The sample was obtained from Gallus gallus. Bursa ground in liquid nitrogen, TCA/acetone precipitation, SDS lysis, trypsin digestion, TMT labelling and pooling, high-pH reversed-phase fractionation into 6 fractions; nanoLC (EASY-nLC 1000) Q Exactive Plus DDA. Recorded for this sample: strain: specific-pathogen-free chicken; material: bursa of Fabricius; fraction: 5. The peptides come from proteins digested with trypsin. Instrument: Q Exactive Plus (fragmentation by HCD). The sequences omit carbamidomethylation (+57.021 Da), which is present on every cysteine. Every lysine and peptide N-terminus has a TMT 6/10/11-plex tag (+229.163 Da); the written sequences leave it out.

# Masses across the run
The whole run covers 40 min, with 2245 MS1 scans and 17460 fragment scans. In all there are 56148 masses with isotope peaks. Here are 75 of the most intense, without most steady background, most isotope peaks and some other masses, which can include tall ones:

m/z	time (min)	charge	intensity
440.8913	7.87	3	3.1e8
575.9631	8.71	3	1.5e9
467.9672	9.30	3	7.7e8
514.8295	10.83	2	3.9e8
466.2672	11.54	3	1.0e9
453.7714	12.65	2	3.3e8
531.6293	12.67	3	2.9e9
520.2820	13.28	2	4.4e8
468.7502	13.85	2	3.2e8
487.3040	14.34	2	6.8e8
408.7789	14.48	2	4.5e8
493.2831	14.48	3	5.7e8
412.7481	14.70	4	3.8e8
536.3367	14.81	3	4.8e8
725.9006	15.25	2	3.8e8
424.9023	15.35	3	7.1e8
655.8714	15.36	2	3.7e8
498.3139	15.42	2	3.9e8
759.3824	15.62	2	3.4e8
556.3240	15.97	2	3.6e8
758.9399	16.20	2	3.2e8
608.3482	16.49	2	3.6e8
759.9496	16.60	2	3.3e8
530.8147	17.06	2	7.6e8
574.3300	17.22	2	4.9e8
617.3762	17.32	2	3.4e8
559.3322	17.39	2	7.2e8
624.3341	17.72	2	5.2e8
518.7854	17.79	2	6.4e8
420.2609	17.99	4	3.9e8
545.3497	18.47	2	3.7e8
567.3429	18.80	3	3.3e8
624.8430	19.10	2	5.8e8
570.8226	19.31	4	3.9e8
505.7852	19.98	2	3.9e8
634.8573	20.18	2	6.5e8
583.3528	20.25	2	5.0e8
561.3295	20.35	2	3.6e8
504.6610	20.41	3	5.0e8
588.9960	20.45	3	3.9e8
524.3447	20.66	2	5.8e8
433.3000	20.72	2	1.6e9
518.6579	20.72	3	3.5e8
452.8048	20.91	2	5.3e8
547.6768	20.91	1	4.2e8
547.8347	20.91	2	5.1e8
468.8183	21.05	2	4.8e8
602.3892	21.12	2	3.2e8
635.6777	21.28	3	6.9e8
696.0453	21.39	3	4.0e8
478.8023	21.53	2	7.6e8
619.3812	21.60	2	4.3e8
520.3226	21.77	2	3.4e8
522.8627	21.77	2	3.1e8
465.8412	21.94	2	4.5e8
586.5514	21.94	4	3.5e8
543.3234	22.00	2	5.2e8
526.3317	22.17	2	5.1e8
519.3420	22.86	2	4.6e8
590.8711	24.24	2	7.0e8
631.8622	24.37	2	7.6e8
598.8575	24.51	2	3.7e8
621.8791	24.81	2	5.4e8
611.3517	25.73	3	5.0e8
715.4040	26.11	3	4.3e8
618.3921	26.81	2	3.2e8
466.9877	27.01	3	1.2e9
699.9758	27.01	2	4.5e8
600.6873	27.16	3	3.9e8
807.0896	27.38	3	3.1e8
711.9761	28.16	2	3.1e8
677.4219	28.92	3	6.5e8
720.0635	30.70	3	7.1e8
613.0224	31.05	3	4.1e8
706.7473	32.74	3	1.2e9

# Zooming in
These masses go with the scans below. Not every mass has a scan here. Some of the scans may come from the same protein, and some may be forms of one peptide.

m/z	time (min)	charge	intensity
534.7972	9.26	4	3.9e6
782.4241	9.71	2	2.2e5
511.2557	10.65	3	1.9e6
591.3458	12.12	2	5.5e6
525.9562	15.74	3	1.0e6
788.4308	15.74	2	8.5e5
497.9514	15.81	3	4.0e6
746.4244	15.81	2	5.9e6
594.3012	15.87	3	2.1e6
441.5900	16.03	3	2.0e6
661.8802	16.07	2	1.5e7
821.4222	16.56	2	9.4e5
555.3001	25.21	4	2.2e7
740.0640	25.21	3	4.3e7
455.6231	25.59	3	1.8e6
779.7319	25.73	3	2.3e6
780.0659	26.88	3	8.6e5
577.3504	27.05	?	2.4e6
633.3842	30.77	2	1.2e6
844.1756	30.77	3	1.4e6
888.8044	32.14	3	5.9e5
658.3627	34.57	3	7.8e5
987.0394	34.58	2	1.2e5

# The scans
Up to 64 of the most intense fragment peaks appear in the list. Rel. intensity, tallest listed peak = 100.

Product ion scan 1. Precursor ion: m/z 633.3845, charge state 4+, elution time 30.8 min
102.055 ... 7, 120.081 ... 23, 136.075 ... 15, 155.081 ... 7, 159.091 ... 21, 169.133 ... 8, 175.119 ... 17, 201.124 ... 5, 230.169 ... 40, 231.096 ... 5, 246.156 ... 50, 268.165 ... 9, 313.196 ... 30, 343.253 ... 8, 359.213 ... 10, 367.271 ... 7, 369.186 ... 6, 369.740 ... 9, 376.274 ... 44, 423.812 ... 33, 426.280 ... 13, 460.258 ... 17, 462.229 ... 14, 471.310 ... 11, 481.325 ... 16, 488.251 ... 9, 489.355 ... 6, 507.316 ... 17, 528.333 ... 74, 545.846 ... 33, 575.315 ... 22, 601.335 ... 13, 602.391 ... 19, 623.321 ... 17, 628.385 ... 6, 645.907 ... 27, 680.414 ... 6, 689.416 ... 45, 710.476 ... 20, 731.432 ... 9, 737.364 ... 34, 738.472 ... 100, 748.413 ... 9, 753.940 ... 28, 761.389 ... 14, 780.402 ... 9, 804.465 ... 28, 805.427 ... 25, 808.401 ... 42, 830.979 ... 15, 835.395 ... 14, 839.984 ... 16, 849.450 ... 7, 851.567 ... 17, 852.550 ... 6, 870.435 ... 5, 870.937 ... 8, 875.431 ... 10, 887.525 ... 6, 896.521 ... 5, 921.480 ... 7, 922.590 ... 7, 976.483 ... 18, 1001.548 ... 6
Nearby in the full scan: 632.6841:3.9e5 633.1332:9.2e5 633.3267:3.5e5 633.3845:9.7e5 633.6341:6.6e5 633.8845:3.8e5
Interpreted peaks: 376.274 = y1 | 367.271 = y2^2 | 423.812 = y3^2 | 481.325 = y4^2 | 545.846 = y5^2 | 602.391 = y6^2 | 645.907 = y7^2 | 689.416 = y8^2 | 753.940 = y9^2 | 804.465 = y10^2 | 839.984 = y11^2 | 896.521 = y12^2 | 343.253 = b1 | 471.310 = b3 | 528.333 = b4 | 738.472 = b6 | 922.590 = b8 | 680.414 = y8-H2O^2 | 830.979 = y11-H2O^2 | 887.525 = y12-H2O^2 | 710.476 = a6 | 155.081 = int(GP) | 201.124 = int(SI) | 231.096 = int(TE) | 268.165 = int(GPL) | 102.055 = Imm-E | 230.169 = whole tag
Interpretation: LGAGPLLATESSIEDLKK at M+1
Probability correct: 99%
Source protein: A-kinase anchoring protein 12 (AKAP12, A0A8V0XQ88)

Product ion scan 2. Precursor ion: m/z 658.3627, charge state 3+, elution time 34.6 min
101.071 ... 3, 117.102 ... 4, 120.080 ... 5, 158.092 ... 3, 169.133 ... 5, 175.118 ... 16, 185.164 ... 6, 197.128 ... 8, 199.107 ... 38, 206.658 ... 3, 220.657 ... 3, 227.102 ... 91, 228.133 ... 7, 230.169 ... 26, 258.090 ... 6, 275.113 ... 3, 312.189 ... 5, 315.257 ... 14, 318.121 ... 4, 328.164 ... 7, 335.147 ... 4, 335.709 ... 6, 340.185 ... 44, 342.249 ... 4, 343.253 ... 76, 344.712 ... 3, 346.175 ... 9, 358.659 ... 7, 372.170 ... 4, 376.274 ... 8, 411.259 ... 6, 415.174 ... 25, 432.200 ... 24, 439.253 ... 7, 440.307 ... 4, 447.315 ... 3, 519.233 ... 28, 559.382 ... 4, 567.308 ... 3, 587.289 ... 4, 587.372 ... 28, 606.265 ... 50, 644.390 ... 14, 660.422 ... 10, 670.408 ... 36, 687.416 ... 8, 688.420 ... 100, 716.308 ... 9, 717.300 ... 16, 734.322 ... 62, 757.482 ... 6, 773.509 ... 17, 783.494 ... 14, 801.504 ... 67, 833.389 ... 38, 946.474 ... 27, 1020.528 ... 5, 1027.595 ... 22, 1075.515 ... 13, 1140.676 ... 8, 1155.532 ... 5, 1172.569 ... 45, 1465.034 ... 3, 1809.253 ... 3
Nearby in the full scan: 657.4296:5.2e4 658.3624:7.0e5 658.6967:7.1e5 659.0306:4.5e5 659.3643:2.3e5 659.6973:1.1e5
Interpreted peaks: 175.118 = y1 | 335.147 = y2 | 432.200 = y3 | 519.233 = y4 | 606.265 = y5 | 734.322 = y6 | 833.389 = y7 | 946.474 = y8 | 1075.515 = y9 | 1172.569 = y10 | 343.253 = b1 | 440.307 = b2 | 587.372 = b3 | 688.420 = b4 | 801.504 = b5 | 1027.595 = b7 | 1140.676 = b8 | 158.092 = y1-NH3 | 318.121 = y2-NH3 | 415.174 = y3-NH3 | 716.308 = y6-H2O | 717.300 = y6-NH3 | 358.659 = y6-H2O^2 | 1155.532 = y10-NH3 | 670.408 = b4-H2O | 783.494 = b5-H2O | 315.257 = a1 | 559.382 = a3 | 660.422 = a4 | 773.509 = a5 | 199.107 = int(PE-CO) | 227.102 = int(PE) | 228.133 = int(VQ) | 258.090 = int(PC) | 312.189 = int(TIP) | 328.164 = int(PFT-H2O) | 340.185 = int(IPE) | 346.175 = int(PFT) | 439.253 = int(PELV) | 567.308 = int(PELVQ) | 101.071 = Imm-Q | 120.080 = Imm-F | 230.169 = whole tag
Interpretation: LPFTIPELVQSSPCR
Probability correct: 99%
Source protein: Serine/threonine-protein kinase/endoribonuclease IRE1 (ERN2, A0A8V0Z6T1)

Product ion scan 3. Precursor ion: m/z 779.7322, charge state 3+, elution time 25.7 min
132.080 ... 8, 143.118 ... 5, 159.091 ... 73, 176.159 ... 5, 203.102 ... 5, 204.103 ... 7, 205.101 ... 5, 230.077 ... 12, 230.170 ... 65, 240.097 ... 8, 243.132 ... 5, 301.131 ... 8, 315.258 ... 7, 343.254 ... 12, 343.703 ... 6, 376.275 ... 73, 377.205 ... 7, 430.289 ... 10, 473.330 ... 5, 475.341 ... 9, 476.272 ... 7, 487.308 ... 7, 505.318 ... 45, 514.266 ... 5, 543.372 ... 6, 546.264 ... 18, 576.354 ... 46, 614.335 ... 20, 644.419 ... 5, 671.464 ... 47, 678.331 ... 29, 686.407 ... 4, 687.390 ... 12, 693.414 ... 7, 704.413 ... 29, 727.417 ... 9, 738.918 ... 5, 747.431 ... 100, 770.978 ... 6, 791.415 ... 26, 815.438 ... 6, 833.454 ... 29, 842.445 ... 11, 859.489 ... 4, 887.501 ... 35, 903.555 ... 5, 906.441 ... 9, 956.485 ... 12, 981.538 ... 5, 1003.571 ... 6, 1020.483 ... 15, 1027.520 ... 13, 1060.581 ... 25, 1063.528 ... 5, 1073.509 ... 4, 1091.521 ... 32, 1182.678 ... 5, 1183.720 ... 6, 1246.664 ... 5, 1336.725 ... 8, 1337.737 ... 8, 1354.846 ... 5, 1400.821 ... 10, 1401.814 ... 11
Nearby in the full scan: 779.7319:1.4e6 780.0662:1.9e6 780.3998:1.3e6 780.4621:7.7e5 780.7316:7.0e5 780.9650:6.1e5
Interpreted peaks: 376.275 = y1 | 505.318 = y2 | 576.354 = y3 | 704.413 = y4 | 833.454 = y5 | 1060.581 = y8 | 1246.664 = y9 | 377.205 = b1 | 476.272 = b2 | 678.331 = b4 | 791.415 = b5 | 906.441 = b6 | 1020.483 = b7 | 1091.521 = b8 | 487.308 = y2-H2O | 686.407 = y4-H2O | 687.390 = y4-NH3 | 343.703 = y4-H2O^2 | 815.438 = y5-H2O | 614.335 = b4-CH4SO | 727.417 = b5-CH4SO | 842.445 = b6-CH4SO | 956.485 = b7-CH4SO | 1027.520 = b8-CH4SO | 1073.509 = b8-H2O | 1063.528 = a8 | 230.077 = int(N(+0.98)N) | 243.132 = int(LE) | 301.131 = int(WGG) | 159.091 = Imm-W | 230.170 = whole tag
Interpretation: M(+15.99)VSDIN(+0.98)NAWGGLEQAEK
Probability correct: 95%
Source protein: Alpha-actinin-1 (ACTN1, P05094)

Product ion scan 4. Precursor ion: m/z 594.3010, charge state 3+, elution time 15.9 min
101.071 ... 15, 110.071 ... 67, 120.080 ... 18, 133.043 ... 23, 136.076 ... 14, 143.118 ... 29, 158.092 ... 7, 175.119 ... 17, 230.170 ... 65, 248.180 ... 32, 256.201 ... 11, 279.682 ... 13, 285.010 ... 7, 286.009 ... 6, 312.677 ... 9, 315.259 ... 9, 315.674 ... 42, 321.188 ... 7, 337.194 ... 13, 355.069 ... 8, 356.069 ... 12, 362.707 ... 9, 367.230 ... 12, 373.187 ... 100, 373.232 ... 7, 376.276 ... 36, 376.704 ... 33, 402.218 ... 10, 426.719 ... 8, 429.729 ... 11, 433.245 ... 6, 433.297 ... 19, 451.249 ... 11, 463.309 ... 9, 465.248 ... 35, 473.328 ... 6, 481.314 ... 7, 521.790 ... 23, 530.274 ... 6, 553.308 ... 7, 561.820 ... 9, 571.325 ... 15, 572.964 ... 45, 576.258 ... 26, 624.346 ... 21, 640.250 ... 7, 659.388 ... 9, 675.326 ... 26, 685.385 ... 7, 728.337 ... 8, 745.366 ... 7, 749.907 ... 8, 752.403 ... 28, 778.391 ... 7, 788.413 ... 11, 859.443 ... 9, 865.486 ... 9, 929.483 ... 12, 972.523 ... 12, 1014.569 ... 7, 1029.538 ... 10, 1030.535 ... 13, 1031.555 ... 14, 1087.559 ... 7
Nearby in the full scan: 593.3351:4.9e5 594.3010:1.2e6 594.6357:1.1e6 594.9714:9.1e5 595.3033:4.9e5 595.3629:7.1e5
Interpreted peaks: 175.119 = y1 | 640.250 = y5 | 315.674 = b3^2 | 745.366 = b4 | 373.187 = b4^2 | 429.729 = b5^2 | 929.483 = b6 | 465.248 = b6^2 | 521.790 = b7^2 | 571.325 = b8^2 | 158.092 = y1-NH3 | 576.258 = y5-CH4SO | 675.326 = y6-CH4SO | 859.443 = y8-CH4SO | 972.523 = y9-CH4SO | 1087.559 = y10-CH4SO | 728.337 = b4-NH3 | 572.964 = precursor-CH4SO^3 | 133.043 = Imm-C(cam) | 230.170 = whole tag
Interpretation: REDDIAIVTCGM(+15.99)R
Probability correct: 99%
Source protein: Xanthine dehydrogenase/oxidase (XDH, P47990)

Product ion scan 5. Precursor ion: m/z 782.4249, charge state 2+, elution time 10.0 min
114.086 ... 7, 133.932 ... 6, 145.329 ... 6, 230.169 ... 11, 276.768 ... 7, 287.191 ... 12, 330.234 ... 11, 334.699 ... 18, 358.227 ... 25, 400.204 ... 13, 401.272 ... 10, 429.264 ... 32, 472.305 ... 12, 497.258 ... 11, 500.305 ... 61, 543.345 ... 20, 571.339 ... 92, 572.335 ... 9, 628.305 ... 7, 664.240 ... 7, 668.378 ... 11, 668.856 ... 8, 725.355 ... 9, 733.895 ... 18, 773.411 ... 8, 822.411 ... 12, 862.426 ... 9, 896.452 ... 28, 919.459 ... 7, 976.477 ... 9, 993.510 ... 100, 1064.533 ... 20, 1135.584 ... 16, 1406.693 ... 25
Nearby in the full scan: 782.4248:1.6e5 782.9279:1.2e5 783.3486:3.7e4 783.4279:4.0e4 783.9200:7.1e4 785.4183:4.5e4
Interpreted peaks: nothing assigned
Interpretation: no reliable match

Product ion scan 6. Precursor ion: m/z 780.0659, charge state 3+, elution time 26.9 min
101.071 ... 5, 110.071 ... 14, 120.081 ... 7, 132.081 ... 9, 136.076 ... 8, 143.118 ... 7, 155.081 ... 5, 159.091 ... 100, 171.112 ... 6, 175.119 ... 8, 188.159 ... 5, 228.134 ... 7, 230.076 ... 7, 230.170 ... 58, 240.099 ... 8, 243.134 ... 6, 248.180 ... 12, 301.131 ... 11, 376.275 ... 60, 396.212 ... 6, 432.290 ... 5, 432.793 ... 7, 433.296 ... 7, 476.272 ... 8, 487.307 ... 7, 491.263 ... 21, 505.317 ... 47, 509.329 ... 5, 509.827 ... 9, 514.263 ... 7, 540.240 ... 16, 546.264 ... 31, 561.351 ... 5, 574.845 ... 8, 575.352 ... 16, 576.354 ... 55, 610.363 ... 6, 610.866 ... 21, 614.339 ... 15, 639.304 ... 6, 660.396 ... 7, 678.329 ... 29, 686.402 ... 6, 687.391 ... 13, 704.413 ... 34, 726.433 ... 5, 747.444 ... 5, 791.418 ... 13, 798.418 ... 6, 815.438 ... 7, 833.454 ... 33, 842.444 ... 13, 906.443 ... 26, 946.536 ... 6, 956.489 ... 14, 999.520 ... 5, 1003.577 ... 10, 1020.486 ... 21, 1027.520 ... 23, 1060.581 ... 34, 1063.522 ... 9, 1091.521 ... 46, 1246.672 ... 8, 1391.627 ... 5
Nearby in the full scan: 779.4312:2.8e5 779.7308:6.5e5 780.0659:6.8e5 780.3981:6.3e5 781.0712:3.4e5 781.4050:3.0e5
Interpreted peaks: 376.275 = y1 | 505.317 = y2 | 576.354 = y3 | 704.413 = y4 | 833.454 = y5 | 946.536 = y6 | 1060.581 = y8 | 476.272 = b2 | 678.329 = b4 | 791.418 = b5 | 906.443 = b6 | 1020.486 = b7 | 1091.521 = b8 | 487.307 = y2-H2O | 686.402 = y4-H2O | 687.391 = y4-NH3 | 815.438 = y5-H2O | 842.444 = b6-CH4SO | 956.489 = b7-CH4SO | 1027.520 = b8-CH4SO | 1063.522 = a8 | 143.118 = int(GL-CO) | 171.112 = int(GL) | 228.134 = int(GGL) | 230.076 = int(N(+0.98)N) | 243.134 = int(LE) | 301.131 = int(WGG) | 101.071 = Imm-Q | 159.091 = Imm-W | 230.170 = whole tag
Interpretation: M(+15.99)VSDIN(+0.98)NAWGGLEQAEK at M+1
Probability correct: 90%
Source protein: Alpha-actinin-1 (ACTN1, P05094)

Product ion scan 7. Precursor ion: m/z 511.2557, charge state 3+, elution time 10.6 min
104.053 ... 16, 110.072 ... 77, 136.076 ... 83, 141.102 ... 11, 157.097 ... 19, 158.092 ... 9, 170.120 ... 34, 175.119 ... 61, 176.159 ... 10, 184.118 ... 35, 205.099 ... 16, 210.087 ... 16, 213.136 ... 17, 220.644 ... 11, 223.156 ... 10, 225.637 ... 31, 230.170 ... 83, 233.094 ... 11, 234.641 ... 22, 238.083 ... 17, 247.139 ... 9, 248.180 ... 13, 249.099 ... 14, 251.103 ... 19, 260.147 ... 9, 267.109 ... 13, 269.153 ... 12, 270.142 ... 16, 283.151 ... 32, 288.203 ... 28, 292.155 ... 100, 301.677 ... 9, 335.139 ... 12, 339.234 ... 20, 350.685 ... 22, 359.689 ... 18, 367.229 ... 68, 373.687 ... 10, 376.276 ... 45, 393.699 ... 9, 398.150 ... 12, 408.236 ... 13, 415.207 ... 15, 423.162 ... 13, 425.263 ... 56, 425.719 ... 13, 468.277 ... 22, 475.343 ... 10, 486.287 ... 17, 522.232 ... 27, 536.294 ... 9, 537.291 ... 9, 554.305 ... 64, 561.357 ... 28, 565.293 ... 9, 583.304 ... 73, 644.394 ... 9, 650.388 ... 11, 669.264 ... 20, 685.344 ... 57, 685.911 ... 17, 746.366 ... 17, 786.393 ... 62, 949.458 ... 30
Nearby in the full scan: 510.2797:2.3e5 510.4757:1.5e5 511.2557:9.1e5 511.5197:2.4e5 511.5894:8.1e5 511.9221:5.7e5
Interpreted peaks: 175.119 = y1 | 288.203 = y2 | 425.263 = y3 | 213.136 = y3^2 | 554.305 = y4 | 685.344 = y5 | 786.393 = y6 | 393.699 = y6^2 | 949.458 = y7 | 367.229 = b1 | 184.118 = b1^2 | 468.277 = b2 | 234.641 = b2^2 | 583.304 = b3 | 292.155 = b3^2 | 746.366 = b4 | 373.687 = b4^2 | 158.092 = y1-NH3 | 408.236 = y3-NH3 | 536.294 = y4-H2O | 225.637 = b2-H2O^2 | 565.293 = b3-H2O | 283.151 = b3-H2O^2 | 415.207 = b5-H2O^2 | 339.234 = a1 | 205.099 = int(TM-CO) | 233.094 = int(TM) | 249.099 = int(EH-H2O) | 267.109 = int(EH) | 398.150 = int(MEH) | 104.053 = Imm-M | 110.072 = Imm-H | 136.076 = Imm-Y | 230.170 = whole tag
Interpretation: HTN(+0.98)YTMEHIR
Probability correct: 99%
Source protein: Alpha-actinin-1 (ACTN1, P05094) (or a close relative)

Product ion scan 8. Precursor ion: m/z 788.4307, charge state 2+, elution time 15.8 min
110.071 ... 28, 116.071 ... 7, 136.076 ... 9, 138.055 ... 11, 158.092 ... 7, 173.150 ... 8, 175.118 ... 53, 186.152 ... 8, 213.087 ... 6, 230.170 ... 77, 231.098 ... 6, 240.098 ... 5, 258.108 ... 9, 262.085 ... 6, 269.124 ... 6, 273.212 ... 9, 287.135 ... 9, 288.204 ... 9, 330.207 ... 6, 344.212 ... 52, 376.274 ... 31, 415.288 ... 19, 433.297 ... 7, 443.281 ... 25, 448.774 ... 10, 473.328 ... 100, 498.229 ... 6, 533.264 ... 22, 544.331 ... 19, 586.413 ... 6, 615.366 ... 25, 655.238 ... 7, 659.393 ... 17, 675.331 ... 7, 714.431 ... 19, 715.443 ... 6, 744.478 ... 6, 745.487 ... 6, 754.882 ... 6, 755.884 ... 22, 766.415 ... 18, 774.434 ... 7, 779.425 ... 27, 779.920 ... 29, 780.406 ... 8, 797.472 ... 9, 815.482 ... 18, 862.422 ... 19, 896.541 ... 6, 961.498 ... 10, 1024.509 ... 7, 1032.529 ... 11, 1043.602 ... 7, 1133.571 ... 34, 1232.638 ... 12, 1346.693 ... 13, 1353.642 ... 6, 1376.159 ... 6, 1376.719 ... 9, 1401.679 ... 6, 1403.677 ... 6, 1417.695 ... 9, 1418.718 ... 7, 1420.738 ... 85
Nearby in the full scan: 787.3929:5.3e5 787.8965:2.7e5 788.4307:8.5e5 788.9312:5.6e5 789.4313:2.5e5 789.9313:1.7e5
Interpreted peaks: 175.118 = y1 | 533.264 = y4 | 862.422 = y7 | 961.498 = y8 | 1032.529 = y9 | 1133.571 = y10 | 1232.638 = y11 | 344.212 = b1 | 443.281 = b2 | 544.331 = b3 | 615.366 = b4 | 714.431 = b5 | 815.482 = b6 | 1043.602 = b8 | 158.092 = y1-NH3 | 287.135 = y2-NH3 | 797.472 = b6-H2O | 896.541 = b7-H2O | 415.288 = a2 | 779.425 = precursor-H2O^2 | 779.920 = precursor-NH3^2 | 213.087 = int(ET-H2O) | 231.098 = int(ET) | 240.098 = int(QE-H2O) | 258.108 = int(QE) | 230.170 = whole tag
Interpretation: NVTAVTVETQER
Probability correct: 99%
Source protein: A-kinase anchoring protein 12 (AKAP12, A0A8V0XQ88)

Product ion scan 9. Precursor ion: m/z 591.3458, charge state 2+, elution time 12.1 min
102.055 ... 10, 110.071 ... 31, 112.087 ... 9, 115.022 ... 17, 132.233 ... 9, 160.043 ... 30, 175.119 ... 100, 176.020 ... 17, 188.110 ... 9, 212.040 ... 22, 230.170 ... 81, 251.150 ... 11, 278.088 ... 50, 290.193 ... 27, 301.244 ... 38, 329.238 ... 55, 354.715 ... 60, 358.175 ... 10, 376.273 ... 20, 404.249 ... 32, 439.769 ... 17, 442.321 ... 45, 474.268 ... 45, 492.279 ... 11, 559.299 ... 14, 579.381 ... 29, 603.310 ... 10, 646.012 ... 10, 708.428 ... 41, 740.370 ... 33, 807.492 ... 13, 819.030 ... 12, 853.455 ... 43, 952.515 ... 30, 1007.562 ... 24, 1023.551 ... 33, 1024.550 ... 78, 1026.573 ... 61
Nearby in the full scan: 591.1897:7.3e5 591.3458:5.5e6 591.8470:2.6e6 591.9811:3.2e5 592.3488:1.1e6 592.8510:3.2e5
Interpreted peaks: 175.119 = y1 | 474.268 = y4 | 603.310 = y5 | 740.370 = y6 | 853.455 = y7 | 329.238 = b1 | 442.321 = b2 | 579.381 = b3 | 708.428 = b4 | 354.715 = b4^2 | 807.492 = b5 | 404.249 = b5^2 | 439.769 = b6^2 | 1007.562 = b7 | 358.175 = y3-NH3 | 301.244 = a1 | 251.150 = int(LH) | 102.055 = Imm-E | 110.071 = Imm-H | 112.087 = Imm-R-NH3 | 230.170 = whole tag
Interpretation: VLHEVAER
Probability correct: 99%
Source protein: A-kinase anchoring protein 12 (AKAP12, A0A8V0XQ88)

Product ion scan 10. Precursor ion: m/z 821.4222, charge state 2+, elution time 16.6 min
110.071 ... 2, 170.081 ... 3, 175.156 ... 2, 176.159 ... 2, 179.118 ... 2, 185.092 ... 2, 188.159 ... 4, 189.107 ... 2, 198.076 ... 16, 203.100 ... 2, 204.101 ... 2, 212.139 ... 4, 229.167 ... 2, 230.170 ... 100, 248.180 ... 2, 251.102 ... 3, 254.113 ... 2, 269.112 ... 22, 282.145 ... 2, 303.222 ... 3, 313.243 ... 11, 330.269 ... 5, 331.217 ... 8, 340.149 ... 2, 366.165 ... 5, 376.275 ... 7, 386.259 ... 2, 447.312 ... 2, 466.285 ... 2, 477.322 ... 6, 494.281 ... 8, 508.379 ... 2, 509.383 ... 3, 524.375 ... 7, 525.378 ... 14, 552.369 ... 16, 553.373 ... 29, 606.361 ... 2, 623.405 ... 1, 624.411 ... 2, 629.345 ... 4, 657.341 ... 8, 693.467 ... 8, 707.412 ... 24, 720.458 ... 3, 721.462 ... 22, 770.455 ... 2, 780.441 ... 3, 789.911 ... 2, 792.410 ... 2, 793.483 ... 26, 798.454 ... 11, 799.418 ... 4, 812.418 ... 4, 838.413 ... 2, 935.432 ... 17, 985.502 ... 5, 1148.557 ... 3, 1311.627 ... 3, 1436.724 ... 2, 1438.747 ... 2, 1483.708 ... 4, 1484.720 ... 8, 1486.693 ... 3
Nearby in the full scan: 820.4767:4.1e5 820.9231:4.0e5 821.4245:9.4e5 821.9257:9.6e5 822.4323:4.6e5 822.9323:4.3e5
Interpreted peaks: 376.275 = y1 | 477.322 = y2 | 606.361 = y3 | 707.412 = y4 | 985.502 = y6 | 1148.557 = y7 | 1311.627 = y8 | 331.217 = b1 | 494.281 = b2 | 657.341 = b3 | 935.432 = b5 | 303.222 = a1 | 466.285 = a2 | 629.345 = a3 | 812.418 = precursor-H2O^2 | 230.170 = whole tag
Interpretation: TYYYN(+0.98)TETK
Probability correct: 99%
Source protein: Pre-mRNA-processing factor 40 homolog A (Q90YB6)

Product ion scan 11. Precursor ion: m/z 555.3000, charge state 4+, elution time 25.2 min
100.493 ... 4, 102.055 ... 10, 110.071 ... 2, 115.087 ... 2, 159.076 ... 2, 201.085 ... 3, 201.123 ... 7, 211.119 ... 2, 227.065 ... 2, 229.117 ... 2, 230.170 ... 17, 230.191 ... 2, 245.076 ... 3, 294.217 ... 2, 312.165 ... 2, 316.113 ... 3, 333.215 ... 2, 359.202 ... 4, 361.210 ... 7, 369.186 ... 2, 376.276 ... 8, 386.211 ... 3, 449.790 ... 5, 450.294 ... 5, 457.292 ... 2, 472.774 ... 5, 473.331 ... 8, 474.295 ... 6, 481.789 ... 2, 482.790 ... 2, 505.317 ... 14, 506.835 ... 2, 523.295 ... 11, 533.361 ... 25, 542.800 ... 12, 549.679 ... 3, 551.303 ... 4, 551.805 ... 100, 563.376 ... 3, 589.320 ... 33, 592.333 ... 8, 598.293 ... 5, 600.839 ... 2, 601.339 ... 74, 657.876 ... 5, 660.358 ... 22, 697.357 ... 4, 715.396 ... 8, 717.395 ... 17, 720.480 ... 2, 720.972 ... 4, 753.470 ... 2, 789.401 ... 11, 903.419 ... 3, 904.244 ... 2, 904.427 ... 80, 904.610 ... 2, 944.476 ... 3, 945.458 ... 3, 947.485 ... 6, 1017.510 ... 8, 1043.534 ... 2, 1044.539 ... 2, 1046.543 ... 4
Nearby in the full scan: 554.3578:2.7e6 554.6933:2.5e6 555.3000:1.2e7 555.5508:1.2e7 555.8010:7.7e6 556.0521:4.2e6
Interpreted peaks: 376.276 = y1 | 505.317 = y2 | 717.395 = y4 | 359.202 = y4^2 | 472.774 = y6^2 | 523.295 = y7^2 | 551.805 = y8^2 | 601.339 = y9^2 | 657.876 = y10^2 | 715.396 = y11^2 | 361.210 = b1 | 474.295 = b2 | 589.320 = b3 | 660.358 = b4 | 789.401 = b5 | 904.427 = b6 | 1017.510 = b7 | 542.800 = y8-H2O^2 | 592.333 = y9-H2O^2 | 333.215 = a1 | 159.076 = int(GT) | 201.085 = int(AE) | 201.123 = int(LD-CO) | 227.065 = int(ED-H2O) | 229.117 = int(LD) | 245.076 = int(ED) | 316.113 = int(DAE) | 369.186 = int(RPD) | 386.211 = int(GTAR) | 102.055 = Imm-E | 230.170 = whole tag
Interpretation: MLDAEDIVGTARPDEK
Probability correct: 99%
Source protein: Alpha-actinin-1 (ACTN1, P05094)

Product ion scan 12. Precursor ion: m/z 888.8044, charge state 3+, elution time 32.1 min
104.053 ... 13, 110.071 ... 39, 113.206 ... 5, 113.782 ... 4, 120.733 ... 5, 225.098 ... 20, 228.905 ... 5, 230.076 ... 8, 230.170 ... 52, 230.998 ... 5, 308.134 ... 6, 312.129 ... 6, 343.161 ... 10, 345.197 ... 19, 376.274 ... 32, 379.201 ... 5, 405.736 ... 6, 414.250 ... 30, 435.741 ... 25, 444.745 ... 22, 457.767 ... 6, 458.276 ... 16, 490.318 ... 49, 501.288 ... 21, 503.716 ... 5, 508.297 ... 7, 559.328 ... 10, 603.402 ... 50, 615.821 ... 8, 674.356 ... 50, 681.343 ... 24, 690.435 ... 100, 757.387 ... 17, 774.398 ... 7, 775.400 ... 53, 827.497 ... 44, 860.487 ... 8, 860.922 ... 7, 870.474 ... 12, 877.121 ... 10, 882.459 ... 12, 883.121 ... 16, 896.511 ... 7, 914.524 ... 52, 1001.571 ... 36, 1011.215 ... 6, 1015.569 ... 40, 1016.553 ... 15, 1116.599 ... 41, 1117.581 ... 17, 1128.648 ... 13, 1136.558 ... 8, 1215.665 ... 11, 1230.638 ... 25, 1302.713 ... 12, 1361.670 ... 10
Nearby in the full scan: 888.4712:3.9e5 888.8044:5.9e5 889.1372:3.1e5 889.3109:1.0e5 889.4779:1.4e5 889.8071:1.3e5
Interpreted peaks: 376.274 = y1 | 490.318 = y2 | 603.402 = y3 | 690.435 = y4 | 827.497 = y5 | 414.250 = y5^2 | 914.524 = y6 | 457.767 = y6^2 | 1015.569 = y7 | 508.297 = y7^2 | 1128.648 = y8 | 1302.713 = y10 | 774.398 = y12^2 | 345.197 = b1 | 458.276 = b2 | 559.328 = b3 | 674.356 = b4 | 775.400 = b5 | 1001.571 = b7 | 1116.599 = b8 | 1230.638 = b9 | 1361.670 = b10 | 405.736 = y5-NH3^2 | 896.511 = y6-H2O | 757.387 = b5-H2O | 870.474 = b6-H2O | 882.459 = precursor-H2O^3 | 225.098 = int(SH) | 230.076 = int(DN) | 312.129 = int(SHS) | 343.161 = int(IDN) | 104.053 = Imm-M | 110.071 = Imm-H | 230.170 = whole tag
Interpretation: DLTDTLIDNMSSLTSHSINK at M+1
Probability correct: 99%
Source protein: SCY1-like protein 2 (SCYL2, A0A8V0YDP7)

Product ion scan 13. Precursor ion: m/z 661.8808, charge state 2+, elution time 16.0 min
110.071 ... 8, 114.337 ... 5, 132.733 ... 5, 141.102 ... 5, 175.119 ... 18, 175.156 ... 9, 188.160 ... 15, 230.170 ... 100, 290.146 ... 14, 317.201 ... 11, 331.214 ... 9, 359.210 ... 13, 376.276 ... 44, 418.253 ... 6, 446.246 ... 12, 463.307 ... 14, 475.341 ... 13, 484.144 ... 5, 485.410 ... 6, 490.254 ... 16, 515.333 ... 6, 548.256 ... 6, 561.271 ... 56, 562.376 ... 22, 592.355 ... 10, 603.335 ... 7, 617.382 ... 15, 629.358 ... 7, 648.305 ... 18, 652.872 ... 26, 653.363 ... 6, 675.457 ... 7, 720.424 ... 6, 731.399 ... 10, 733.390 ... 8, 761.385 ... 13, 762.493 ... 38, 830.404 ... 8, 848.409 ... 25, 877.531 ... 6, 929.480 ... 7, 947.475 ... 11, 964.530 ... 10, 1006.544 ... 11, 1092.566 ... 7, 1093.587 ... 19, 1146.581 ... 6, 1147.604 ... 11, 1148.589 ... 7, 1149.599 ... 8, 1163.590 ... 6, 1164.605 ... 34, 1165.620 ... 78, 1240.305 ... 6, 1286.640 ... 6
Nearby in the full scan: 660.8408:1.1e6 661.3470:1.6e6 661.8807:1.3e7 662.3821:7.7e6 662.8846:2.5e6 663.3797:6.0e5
Interpreted peaks: 376.276 = y1 | 475.341 = y2 | 562.376 = y3 | 675.457 = y4 | 762.493 = y5 | 877.531 = y6 | 1006.544 = y7 | 317.201 = b1 | 446.246 = b2 | 561.271 = b3 | 648.305 = b4 | 761.385 = b5 | 848.409 = b6 | 947.475 = b7 | 830.404 = b6-H2O | 929.480 = b7-H2O | 418.253 = a2 | 733.390 = a5 | 652.872 = precursor-H2O^2 | 653.363 = precursor-NH3^2 | 230.170 = whole tag
Interpretation: SEDSLSVK
Probability correct: 99%
Source protein: A-kinase anchoring protein 12 (AKAP12, A0A8V0XQ88)

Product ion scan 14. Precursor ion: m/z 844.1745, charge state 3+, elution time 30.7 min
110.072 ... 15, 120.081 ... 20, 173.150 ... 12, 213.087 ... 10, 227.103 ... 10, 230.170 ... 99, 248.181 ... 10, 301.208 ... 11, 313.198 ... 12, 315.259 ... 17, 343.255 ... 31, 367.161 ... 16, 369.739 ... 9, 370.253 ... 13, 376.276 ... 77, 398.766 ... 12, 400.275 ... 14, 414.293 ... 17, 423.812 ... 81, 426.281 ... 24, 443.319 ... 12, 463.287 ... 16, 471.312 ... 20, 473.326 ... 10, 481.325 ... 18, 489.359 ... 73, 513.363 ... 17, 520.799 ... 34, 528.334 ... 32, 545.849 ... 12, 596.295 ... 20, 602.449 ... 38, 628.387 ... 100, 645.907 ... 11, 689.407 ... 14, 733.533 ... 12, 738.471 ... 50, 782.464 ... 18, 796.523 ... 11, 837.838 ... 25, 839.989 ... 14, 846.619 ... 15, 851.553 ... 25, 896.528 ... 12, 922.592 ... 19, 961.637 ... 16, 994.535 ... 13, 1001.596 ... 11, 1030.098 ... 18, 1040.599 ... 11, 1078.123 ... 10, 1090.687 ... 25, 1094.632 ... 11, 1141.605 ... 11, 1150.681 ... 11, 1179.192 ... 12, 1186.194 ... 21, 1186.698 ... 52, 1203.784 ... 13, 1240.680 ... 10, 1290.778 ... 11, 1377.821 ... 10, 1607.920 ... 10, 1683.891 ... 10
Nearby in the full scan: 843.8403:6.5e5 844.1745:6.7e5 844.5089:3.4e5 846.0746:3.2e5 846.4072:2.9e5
Interpreted peaks: 376.276 = y1 | 733.533 = y2 | 846.619 = y3 | 423.812 = y3^2 | 961.637 = y4 | 481.325 = y4^2 | 1090.687 = y5 | 545.849 = y5^2 | 645.907 = y7^2 | 1377.821 = y8 | 1607.920 = y10 | 839.989 = y11^2 | 896.528 = y12^2 | 1001.596 = y14^2 | 1030.098 = y15^2 | 343.255 = b1 | 400.275 = b2 | 471.312 = b3 | 528.334 = b4 | 738.471 = b6 | 851.553 = b7 | 922.592 = b8 | 1683.891 = b15 | 315.259 = a1 | 443.319 = a3 | 837.838 = precursor-H2O^3 | 230.170 = whole tag
Interpretation: LGAGPLLATESSIEDLKK at M+1
Probability correct: 99%
Source protein: A-kinase anchoring protein 12 (AKAP12, A0A8V0XQ88)

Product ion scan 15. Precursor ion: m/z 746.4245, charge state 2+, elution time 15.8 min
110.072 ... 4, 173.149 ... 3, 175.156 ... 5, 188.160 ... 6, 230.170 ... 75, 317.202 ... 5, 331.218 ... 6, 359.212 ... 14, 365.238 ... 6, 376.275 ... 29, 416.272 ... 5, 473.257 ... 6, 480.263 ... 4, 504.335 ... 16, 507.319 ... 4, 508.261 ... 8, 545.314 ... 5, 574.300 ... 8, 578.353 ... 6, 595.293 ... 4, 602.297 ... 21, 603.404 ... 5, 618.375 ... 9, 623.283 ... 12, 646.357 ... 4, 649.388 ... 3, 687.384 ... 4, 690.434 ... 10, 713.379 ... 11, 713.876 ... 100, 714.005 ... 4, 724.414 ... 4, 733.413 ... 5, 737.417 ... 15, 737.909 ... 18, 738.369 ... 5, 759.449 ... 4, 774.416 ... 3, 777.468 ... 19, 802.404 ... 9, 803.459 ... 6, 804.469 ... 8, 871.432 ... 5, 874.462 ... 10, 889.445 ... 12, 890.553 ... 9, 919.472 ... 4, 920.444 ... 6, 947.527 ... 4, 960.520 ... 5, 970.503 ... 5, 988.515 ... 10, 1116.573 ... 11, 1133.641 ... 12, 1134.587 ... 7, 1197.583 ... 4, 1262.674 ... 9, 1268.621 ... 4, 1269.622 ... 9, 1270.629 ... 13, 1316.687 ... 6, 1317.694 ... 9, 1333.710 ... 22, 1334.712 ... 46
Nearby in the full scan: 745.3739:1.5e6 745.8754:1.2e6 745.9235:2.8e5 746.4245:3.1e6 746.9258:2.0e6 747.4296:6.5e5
Interpreted peaks: 376.275 = y1 | 504.335 = y2 | 603.404 = y3 | 690.434 = y4 | 777.468 = y5 | 890.553 = y6 | 1133.641 = y8 | 359.212 = b1 | 473.257 = b2 | 602.297 = b3 | 889.445 = b6 | 988.515 = b7 | 1116.573 = b8 | 759.449 = y5-H2O | 871.432 = b6-H2O | 970.503 = b7-H2O | 331.218 = a1 | 574.300 = a3 | 960.520 = a7 | 737.417 = precursor-H2O^2 | 737.909 = precursor-NH3^2 | 230.170 = whole tag
Interpretation: ENELSSVQK
Probability correct: 99%
Source protein: SCY1-like protein 2 (SCYL2, A0A8V0YDP7)

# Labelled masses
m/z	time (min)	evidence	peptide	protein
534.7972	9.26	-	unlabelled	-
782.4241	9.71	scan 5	unlabelled	-
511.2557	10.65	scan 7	HTN(+0.98)YTMEHIR	ACTN1 (or a close relative)
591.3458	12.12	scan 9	VLHEVAER	AKAP12
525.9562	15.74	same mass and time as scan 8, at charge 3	NVTAVTVETQER	AKAP12
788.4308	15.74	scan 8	NVTAVTVETQER	AKAP12
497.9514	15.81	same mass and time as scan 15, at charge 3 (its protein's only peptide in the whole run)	ENELSSVQK	SCYL2 (rests on one peptide)
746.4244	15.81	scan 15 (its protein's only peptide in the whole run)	ENELSSVQK	SCYL2 (rests on one peptide)
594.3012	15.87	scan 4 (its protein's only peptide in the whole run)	REDDIAIVTCGM(+15.99)R	XDH (rests on one peptide)
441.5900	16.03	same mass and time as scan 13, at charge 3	SEDSLSVK	AKAP12
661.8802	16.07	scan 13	SEDSLSVK	AKAP12
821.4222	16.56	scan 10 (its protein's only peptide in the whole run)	TYYYN(+0.98)TETK	Pre-mRNA-processing factor 40 homolog A (Q90YB6) (rests on one peptide)
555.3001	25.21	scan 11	MLDAEDIVGTARPDEK	ACTN1
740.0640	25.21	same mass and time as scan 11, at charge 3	MLDAEDIVGTARPDEK	ACTN1
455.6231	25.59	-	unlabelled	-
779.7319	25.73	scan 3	M(+15.99)VSDIN(+0.98)NAWGGLEQAEK	ACTN1
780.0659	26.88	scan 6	M(+15.99)VSDIN(+0.98)NAWGGLEQAEK at M+1	ACTN1
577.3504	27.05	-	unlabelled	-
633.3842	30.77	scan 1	LGAGPLLATESSIEDLKK at M+1	AKAP12
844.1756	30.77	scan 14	LGAGPLLATESSIEDLKK at M+1	AKAP12
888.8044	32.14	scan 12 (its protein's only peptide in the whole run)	DLTDTLIDNMSSLTSHSINK at M+1	SCYL2 (rests on one peptide)
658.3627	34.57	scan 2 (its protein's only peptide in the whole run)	LPFTIPELVQSSPCR	ERN2 (rests on one peptide)
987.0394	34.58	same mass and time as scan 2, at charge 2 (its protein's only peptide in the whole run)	LPFTIPELVQSSPCR	ERN2 (rests on one peptide)

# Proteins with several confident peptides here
- Scans 1, 8, 9, 13 and 14: 4 peptides of A-kinase anchoring protein 12 (AKAP12, A0A8V0XQ88). These scans cover residues 318-329, 458-475, 995-1002 and 1162-1169 of its 1995 residues.
- Scans 3, 6, 7 and 11: 3 peptides of Alpha-actinin-1 (ACTN1, P05094). These scans cover residues 222-237, 361-377 and 706-715 of its 893 residues. 1 of the peptides could also come from a close relative.
- Scans 12 and 15: 2 peptides of SCY1-like protein 2 (SCYL2, A0A8V0YDP7). These scans cover residues 681-689 and 733-752 of its 946 residues.